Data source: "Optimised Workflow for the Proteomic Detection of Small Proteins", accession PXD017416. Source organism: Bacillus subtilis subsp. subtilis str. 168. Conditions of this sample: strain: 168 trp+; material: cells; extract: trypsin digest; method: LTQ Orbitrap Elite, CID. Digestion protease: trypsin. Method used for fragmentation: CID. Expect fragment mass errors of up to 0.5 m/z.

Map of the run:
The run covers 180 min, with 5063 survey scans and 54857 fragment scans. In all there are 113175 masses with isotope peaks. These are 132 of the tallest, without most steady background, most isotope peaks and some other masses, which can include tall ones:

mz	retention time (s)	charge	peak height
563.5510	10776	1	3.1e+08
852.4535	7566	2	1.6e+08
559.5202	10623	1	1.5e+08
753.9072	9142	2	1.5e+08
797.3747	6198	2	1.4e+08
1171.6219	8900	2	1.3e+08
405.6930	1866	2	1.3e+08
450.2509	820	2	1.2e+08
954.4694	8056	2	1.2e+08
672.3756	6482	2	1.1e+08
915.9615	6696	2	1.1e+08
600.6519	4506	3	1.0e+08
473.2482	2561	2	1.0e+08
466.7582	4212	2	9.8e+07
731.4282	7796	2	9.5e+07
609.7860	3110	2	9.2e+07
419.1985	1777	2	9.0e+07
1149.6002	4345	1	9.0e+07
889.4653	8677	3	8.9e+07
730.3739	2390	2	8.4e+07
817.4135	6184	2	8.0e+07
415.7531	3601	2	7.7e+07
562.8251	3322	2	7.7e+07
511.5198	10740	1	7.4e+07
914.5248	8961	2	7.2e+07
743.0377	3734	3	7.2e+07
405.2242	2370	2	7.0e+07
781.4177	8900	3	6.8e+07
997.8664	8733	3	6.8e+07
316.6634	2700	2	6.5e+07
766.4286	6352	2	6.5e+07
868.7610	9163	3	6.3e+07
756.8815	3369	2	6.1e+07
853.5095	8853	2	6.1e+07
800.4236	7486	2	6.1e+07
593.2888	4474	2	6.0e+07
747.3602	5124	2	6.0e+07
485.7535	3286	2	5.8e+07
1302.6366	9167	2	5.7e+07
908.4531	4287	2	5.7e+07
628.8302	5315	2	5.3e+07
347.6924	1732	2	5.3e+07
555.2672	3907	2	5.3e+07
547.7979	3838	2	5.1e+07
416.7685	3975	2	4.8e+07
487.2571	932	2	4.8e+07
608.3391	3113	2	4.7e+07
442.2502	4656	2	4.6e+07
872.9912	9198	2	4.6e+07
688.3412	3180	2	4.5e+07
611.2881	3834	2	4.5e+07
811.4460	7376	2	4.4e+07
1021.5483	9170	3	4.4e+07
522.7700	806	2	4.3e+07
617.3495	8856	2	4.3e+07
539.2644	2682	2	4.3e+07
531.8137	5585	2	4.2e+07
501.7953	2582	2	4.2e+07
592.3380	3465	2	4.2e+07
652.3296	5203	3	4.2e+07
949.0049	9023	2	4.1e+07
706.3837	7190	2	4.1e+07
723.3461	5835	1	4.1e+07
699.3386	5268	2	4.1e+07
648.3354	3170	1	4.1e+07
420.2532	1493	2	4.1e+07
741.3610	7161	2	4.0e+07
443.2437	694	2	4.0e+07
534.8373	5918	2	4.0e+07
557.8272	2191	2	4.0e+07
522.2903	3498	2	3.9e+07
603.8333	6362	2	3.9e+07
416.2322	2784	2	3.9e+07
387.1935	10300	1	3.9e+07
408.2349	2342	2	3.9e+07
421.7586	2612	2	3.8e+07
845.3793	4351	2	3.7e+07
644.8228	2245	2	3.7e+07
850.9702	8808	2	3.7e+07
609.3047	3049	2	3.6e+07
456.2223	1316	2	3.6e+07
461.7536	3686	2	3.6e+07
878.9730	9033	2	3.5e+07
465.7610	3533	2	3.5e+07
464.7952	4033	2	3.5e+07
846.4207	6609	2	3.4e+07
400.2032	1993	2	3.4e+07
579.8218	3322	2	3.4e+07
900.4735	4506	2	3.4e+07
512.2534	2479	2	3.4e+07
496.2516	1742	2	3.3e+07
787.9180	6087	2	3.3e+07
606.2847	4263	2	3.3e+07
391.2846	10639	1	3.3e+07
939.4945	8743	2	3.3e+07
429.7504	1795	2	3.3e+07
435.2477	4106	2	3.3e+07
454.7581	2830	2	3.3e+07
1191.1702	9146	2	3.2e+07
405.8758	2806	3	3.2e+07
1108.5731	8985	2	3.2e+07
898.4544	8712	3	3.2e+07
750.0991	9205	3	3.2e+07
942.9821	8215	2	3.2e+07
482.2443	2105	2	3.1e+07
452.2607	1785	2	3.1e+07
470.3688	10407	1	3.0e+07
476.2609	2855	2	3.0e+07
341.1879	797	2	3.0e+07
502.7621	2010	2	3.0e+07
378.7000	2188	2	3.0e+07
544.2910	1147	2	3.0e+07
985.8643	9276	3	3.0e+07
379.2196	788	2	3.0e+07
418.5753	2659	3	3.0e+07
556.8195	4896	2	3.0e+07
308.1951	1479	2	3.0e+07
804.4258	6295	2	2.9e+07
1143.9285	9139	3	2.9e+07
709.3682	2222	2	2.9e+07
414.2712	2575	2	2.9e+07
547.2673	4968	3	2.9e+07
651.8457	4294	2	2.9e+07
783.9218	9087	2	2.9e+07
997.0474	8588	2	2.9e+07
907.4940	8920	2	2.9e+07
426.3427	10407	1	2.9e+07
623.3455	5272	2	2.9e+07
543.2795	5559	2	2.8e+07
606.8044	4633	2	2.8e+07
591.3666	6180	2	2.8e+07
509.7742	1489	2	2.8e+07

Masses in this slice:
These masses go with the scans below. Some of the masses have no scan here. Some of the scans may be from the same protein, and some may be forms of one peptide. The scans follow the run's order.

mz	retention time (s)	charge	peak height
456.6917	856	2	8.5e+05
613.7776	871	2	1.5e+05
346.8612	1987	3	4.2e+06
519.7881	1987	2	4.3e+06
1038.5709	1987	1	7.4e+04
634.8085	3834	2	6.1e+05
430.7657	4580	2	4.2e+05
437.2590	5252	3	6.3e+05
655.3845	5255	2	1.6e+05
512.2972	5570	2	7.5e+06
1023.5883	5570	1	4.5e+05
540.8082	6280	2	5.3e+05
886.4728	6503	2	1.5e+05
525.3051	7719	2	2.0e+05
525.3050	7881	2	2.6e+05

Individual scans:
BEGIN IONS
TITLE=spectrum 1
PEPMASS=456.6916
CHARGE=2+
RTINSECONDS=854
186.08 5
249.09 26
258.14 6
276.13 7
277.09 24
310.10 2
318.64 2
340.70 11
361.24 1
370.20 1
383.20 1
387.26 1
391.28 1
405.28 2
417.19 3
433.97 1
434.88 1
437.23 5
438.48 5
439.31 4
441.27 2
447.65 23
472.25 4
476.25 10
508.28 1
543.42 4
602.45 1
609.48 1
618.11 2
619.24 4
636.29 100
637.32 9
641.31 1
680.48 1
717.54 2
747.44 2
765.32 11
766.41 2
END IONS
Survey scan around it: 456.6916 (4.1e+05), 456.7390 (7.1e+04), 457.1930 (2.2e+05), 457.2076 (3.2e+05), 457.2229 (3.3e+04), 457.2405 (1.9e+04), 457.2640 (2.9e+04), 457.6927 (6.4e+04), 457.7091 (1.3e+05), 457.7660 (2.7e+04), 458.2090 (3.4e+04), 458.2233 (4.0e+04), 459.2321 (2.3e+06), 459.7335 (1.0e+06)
Peaks accounted for: y2 at 276.13, y3 at 405.28, y4 at 476.25, y5 at 636.29, y6 at 765.32, b2 at 277.09, b3 at 437.23, y2-18 at 258.14, a2 at 249.09, precursor-18^2 at 447.65
Call: FEC[Carbamidomethyl]AEEK (99%)
From: Putative phosphoesterase YjcG (yjcG, O31629)

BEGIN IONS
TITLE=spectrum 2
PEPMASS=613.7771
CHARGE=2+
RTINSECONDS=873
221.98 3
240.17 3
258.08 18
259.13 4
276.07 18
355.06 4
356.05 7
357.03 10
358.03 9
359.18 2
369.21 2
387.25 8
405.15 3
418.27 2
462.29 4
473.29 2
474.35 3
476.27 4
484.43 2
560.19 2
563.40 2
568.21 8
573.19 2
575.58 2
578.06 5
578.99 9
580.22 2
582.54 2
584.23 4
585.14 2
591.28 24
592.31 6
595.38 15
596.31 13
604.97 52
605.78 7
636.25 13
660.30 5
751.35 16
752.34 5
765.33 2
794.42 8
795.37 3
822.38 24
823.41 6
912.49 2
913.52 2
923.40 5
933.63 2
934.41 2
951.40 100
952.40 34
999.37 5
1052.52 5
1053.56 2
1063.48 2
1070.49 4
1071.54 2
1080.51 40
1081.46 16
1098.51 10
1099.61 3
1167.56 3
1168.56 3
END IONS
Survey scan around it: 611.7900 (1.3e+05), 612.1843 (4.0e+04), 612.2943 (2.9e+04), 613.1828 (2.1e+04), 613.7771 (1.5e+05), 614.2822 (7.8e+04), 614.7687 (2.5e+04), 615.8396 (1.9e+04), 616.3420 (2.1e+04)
Relative to scan 1, this peptide measures about 314.17 Da heavier. The peaks in common include scan 1's y2, y3, y4, y5 and y6. Moved by the same mass: scan 1's b2 to 591.28 (b5 here), b3 to 751.35 (b6 here).
Peaks accounted for: y2 at 276.07, y3 at 405.15, y4 at 476.27, y5 at 636.25, y6 at 765.33, y7 at 912.49, y8 at 999.37, y9 at 1070.49, b4 at 462.29, b5 at 591.28, b6 at 751.35, b7 at 822.38, b8 at 951.40, b9 at 1080.51, y2-18 at 258.08, y3-18 at 387.25, b5-18 at 573.19, b8-17 at 934.41, b9-17 at 1063.48, a7 at 794.42, a8 at 923.40, precursor-18^2 at 604.97, b5 iso1 at 592.31, b6 iso1 at 752.34, b7 iso1 at 823.41, b8 iso1 at 952.40, y9 iso1 at 1071.54, b9 iso1 at 1081.46
Call: RASFEC[Carbamidomethyl]AEEK (99%)
From: Putative phosphoesterase YjcG (yjcG, O31629)

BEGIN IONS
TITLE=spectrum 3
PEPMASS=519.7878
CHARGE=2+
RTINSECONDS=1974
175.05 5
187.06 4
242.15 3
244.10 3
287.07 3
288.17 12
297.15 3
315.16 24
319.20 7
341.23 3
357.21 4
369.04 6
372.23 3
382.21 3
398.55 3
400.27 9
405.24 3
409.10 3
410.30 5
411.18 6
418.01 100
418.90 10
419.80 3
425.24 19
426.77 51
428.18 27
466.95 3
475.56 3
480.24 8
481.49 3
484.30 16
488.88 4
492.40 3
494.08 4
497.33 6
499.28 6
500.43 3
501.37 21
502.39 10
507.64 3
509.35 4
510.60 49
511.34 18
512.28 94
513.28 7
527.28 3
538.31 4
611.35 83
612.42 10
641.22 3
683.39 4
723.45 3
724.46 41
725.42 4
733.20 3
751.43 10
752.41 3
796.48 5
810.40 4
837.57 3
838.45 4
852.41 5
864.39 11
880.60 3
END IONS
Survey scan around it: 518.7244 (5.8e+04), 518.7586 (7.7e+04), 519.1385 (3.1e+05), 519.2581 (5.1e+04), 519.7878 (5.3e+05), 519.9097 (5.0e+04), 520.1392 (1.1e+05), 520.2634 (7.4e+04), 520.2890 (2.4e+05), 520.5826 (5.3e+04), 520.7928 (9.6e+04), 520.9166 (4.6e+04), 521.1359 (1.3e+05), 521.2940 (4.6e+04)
Peaks accounted for: y1 at 175.05, y2 at 288.17, y3 at 425.24, y4 at 512.28, y5 at 611.35, y6 at 724.46, y7 at 852.41, y7^2 at 426.77, y8^2 at 484.30, b2 at 187.06, b3 at 315.16, b4 at 428.18, b5 at 527.28, b7 at 751.43, b8 at 864.39, b3-18 at 297.15, b4-17 at 411.18, b5-18 at 509.35, a3 at 287.07, a4 at 400.27, a5 at 499.28, precursor-18^2 at 510.60, y4 iso1 at 513.28, y5 iso1 at 612.42, y6 iso1 at 725.42, b7 iso1 at 752.41
Call: ADQLVSHLR (99%)
From: Putative phosphoesterase YjcG (yjcG, O31629)

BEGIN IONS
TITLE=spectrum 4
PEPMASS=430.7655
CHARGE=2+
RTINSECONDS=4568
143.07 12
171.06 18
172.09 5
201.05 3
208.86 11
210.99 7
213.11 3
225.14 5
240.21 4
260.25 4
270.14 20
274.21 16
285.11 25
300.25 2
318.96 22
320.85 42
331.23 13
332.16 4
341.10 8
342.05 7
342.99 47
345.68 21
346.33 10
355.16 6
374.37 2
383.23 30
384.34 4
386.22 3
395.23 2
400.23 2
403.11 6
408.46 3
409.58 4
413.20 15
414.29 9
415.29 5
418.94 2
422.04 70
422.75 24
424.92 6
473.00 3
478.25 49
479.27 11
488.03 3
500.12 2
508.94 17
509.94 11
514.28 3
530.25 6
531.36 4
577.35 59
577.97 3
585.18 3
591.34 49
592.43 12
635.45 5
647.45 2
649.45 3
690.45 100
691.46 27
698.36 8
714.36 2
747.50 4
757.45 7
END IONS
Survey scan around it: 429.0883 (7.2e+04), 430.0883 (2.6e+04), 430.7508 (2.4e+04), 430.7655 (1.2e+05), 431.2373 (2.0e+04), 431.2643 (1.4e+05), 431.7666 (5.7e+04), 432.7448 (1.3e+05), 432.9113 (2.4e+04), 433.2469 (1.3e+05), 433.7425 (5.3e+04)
Peaks accounted for: y3 at 331.23, y4 at 478.25, y5 at 591.34, y6 at 690.45, y6^2 at 345.68, b2 at 171.06, b3 at 270.14, b4 at 383.23, b5 at 530.25, b7 at 714.36, a2 at 143.07, precursor-18^2 at 422.04, b4 iso1 at 384.34, y4 iso1 at 479.27, y5 iso1 at 592.43, y6 iso1 at 691.46
Call: GIVLFPSK (98%)
From: Putative phosphoesterase YjcG (yjcG, O31629)

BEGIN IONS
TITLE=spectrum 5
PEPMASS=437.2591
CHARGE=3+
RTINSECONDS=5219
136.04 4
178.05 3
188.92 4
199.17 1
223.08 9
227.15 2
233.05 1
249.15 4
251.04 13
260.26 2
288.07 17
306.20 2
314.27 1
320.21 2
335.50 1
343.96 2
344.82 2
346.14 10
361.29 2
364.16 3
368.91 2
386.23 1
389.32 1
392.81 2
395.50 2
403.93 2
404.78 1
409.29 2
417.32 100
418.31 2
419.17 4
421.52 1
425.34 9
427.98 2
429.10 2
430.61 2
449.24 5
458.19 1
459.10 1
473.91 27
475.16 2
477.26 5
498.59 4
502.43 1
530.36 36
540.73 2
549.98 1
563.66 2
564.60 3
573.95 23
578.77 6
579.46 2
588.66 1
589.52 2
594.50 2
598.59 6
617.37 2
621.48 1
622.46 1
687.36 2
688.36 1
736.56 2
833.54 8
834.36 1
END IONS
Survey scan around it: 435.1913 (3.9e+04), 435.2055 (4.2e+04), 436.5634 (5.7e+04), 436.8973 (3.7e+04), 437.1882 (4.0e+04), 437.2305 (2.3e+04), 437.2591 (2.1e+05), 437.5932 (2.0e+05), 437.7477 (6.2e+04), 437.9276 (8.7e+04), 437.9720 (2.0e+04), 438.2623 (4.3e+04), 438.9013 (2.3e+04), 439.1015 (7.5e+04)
Peaks accounted for: y2 at 288.07, y6^2 at 368.91, y7 at 833.54, y7^2 at 417.32, y8^2 at 473.91, y9^2 at 530.36, y10^2 at 573.95, b2 at 251.04, b3 at 364.16, b4 at 477.26, b3-18 at 346.14, a2 at 223.08, a4 at 449.24, y7 iso1 at 834.36
Call: YSLIPPHLTLR (99%)
From: Putative phosphoesterase YjcG (yjcG, O31629)

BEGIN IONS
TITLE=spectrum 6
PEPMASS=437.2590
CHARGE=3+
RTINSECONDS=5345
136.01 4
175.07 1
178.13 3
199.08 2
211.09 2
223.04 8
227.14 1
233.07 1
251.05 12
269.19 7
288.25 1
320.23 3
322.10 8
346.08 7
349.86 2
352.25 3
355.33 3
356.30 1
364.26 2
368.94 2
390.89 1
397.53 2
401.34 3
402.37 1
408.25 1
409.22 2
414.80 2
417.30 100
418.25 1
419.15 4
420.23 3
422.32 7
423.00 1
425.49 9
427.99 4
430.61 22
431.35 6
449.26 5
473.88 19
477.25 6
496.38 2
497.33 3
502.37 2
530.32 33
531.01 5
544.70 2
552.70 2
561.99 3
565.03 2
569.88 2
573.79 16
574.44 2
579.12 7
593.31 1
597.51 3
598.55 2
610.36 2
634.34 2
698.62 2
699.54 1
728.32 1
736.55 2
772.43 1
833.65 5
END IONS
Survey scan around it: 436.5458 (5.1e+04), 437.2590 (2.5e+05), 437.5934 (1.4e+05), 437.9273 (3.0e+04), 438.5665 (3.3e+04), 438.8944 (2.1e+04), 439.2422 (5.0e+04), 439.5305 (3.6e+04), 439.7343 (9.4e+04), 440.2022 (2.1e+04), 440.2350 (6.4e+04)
Same precursor as scan 5, but 2 min later. Recurring here: scan 5's b2, b3, b4, y7, y7^2, y8^2, y9^2 and y10^2.
Peaks accounted for: y4 at 502.37, y5^2 at 320.23, y7 at 833.65, y7^2 at 417.30, y8^2 at 473.88, y9^2 at 530.32, y10^2 at 573.79, b2 at 251.05, b3 at 364.26, b4 at 477.25, b3-18 at 346.08, a2 at 223.04
Call: YSLIPPHLTLR (99%)
From: Putative phosphoesterase YjcG (yjcG, O31629)

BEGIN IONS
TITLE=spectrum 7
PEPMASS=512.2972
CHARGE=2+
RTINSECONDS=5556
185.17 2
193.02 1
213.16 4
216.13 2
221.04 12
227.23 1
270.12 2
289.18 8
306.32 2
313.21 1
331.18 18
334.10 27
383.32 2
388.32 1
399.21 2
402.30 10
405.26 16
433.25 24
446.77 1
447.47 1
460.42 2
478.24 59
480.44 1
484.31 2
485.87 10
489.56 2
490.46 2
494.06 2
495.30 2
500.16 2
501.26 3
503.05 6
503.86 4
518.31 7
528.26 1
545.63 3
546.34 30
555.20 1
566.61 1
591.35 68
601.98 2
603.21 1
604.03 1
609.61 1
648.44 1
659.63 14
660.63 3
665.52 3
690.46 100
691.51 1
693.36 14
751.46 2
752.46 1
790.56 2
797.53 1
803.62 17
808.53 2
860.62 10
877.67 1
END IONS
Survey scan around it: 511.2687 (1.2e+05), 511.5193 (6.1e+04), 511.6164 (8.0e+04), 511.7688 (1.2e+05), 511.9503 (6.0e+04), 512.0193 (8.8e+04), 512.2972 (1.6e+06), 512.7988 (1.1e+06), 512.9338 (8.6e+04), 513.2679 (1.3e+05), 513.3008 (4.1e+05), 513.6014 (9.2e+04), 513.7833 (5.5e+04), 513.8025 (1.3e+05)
Relative to scan 4, the neutral mass is about 163.06 Da heavier. Recurring here: scan 4's y3, y4, y5 and y6. Moved by the same mass: scan 4's b2 to 334.10 (b3 here), b3 to 433.25 (b4 here), b4 to 546.34 (b5 here), b5 to 693.36 (b6 here).
Peaks accounted for: y3 at 331.18, y4 at 478.24, y5 at 591.35, y6 at 690.46, y7 at 803.62, y7^2 at 402.30, y8 at 860.62, b2 at 221.04, b3 at 334.10, b4 at 433.25, b5 at 546.34, b6 at 693.36, a4 at 405.26, a5 at 518.31, a6 at 665.52, y6 iso1 at 691.51
Call: YGIVLFPSK (99%)
From: Putative phosphoesterase YjcG (yjcG, O31629)

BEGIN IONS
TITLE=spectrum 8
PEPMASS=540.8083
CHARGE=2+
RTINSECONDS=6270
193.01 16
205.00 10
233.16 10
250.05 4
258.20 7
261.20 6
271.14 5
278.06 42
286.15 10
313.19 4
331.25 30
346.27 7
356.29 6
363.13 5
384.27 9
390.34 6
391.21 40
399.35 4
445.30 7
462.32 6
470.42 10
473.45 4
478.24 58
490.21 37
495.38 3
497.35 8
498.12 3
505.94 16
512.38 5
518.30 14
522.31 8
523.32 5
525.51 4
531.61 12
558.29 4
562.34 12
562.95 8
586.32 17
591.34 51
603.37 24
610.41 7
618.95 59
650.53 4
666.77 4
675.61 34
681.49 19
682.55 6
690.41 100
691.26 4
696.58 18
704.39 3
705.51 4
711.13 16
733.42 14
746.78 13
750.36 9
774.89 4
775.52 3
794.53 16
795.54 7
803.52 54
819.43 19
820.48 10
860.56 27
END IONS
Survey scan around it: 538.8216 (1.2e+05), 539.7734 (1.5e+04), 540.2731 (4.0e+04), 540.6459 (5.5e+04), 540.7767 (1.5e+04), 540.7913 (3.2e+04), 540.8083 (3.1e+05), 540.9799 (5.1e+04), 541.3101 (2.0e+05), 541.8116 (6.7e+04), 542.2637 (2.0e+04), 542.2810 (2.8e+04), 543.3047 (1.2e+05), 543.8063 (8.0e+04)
Relative to scan 7, the neutral mass is about 57.02 Da heavier. Shared peaks include scan 7's y3, y4, y5, y6, y7 and y8. Shifted by that mass: that scan's b2 to 278.06, b3 to 391.21, b4 to 490.21, b5 to 603.37, b6 to 750.36.
Peaks accounted for: y3 at 331.25, y4 at 478.24, y5 at 591.34, y6 at 690.41, y7 at 803.52, y8 at 860.56, b2 at 278.06, b3 at 391.21, b4 at 490.21, b5 at 603.37, b6 at 750.36, y3-18 at 313.19, a1 at 193.01, a2 at 250.05, a3 at 363.13, a7 at 819.43, precursor-18^2 at 531.61, y6 iso1 at 691.26
Call: [Carbamidomethyl]-YGIVLFPSK (80%)
From: Putative phosphoesterase YjcG (yjcG, O31629), if the peptide is right

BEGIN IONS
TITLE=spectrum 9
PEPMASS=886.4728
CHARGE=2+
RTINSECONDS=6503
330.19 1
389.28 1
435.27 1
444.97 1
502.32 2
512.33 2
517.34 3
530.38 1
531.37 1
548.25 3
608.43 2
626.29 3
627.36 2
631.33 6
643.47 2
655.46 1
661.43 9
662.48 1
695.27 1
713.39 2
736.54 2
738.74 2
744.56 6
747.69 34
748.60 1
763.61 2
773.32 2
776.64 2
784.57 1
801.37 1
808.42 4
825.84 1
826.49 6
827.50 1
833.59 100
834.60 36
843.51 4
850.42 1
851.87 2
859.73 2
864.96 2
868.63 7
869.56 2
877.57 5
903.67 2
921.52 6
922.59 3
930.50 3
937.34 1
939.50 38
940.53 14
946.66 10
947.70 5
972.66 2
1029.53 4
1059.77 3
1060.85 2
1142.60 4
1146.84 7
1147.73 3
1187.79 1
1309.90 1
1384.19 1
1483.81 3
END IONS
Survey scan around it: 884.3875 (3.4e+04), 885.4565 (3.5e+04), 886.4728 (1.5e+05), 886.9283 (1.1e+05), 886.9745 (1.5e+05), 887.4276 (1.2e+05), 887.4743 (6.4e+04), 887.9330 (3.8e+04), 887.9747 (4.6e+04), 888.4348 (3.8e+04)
Compared with scan 5, this peptide measures about 462.18 Da heavier. The peaks in common include scan 5's y7. Moved by the same mass: that scan's b2 to 713.39 (b6 here), b3 to 826.49 (b7 here), b4 to 939.50 (b8 here).
Peaks accounted for: y3 at 389.28, y6 at 736.54, y7 at 833.59, y8 at 946.66, y9 at 1059.77, y10 at 1146.84, y13^2 at 747.69, b5 at 626.29, b6 at 713.39, b7 at 826.49, b8 at 939.50, b7-18 at 808.42, b8-18 at 921.52, precursor-18^2 at 877.57, b7 iso1 at 827.50, y7 iso1 at 834.60, b8-18 iso1 at 922.59, b8 iso1 at 940.53, y8 iso1 at 947.70, y9 iso1 at 1060.85, y10 iso1 at 1147.73
Call: YDPSYSLIPPHLTLR (99%)
From: Putative phosphoesterase YjcG (yjcG, O31629)

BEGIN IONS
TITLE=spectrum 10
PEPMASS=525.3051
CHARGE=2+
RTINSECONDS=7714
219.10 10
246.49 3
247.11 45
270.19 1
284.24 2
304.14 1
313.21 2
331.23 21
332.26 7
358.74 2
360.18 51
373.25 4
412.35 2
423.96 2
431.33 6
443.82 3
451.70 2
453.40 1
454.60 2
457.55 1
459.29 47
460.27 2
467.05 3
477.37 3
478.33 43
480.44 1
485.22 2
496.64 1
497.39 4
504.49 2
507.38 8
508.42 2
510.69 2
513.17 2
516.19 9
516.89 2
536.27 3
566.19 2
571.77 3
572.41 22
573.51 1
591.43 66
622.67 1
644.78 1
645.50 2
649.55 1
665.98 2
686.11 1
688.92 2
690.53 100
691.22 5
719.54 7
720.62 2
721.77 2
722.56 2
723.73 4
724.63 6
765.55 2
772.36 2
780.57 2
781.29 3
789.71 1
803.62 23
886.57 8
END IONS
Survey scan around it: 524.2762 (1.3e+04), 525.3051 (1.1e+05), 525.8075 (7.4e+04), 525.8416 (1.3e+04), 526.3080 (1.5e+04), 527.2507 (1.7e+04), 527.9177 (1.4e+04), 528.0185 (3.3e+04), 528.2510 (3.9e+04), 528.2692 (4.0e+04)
Peaks accounted for: nothing assigned
Call: no confident match

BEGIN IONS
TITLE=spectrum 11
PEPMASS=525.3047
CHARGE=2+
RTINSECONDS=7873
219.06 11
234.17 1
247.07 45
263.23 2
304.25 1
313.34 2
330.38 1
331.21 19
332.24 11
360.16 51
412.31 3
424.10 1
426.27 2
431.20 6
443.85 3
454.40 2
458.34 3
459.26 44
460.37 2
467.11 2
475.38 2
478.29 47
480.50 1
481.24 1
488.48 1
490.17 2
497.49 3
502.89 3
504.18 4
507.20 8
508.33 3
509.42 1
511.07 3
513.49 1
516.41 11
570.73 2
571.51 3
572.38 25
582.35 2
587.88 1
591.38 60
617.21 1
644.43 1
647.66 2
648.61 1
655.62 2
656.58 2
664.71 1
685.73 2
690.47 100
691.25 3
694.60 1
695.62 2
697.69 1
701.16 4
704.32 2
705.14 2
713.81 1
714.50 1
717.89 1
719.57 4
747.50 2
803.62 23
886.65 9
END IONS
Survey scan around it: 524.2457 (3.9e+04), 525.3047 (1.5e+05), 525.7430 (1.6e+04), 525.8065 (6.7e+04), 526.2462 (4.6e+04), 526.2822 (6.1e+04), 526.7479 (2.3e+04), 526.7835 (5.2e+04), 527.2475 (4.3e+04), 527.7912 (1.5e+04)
Relative to scan 7, the neutral mass is about 26.02 Da heavier. Shared peaks include that scan's y3, y4, y5, y6 and y7. Moved by the same mass: scan 7's b2 to 247.07, b3 to 360.16, b4 to 459.26, b5 to 572.38, b6 to 719.57.
Peaks accounted for: y3 at 331.21, y4 at 478.29, y5 at 591.38, y6 at 690.47, y7 at 803.62, b2 at 247.07, b3 at 360.16, b4 at 459.26, b5 at 572.38, b6 at 719.57, a2 at 219.06, precursor-18^2 at 516.41
Call: [Delta:H(2)C(2)]-YGIVLFPSK (85%)
From: Putative phosphoesterase YjcG (yjcG, O31629)

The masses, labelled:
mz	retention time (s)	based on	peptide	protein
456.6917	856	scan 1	FEC[Carbamidomethyl]AEEK	yjcG
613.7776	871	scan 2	RASFEC[Carbamidomethyl]AEEK	yjcG
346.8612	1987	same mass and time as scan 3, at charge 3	ADQLVSHLR	yjcG
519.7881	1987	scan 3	ADQLVSHLR	yjcG
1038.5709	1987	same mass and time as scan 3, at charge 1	ADQLVSHLR	yjcG
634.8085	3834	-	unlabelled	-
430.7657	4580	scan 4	GIVLFPSK	yjcG
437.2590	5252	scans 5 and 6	YSLIPPHLTLR	yjcG
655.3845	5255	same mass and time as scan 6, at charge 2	YSLIPPHLTLR	yjcG
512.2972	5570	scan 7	YGIVLFPSK	yjcG
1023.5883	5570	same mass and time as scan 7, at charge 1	YGIVLFPSK	yjcG
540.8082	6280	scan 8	[Carbamidomethyl]-YGIVLFPSK (uncertain)	yjcG, if the peptide is right
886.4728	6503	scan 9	YDPSYSLIPPHLTLR	yjcG
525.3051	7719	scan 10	unlabelled	-
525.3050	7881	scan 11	[Delta:H(2)C(2)]-YGIVLFPSK	yjcG

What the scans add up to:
- Scans 1, 2, 3, 4, 5, 6, 7, 9 and 11: 7 peptides of Putative phosphoesterase YjcG (yjcG, O31629). These scans cover residues 3-11 and 24-56 of its 171 residues. Scan 8 may belong here too.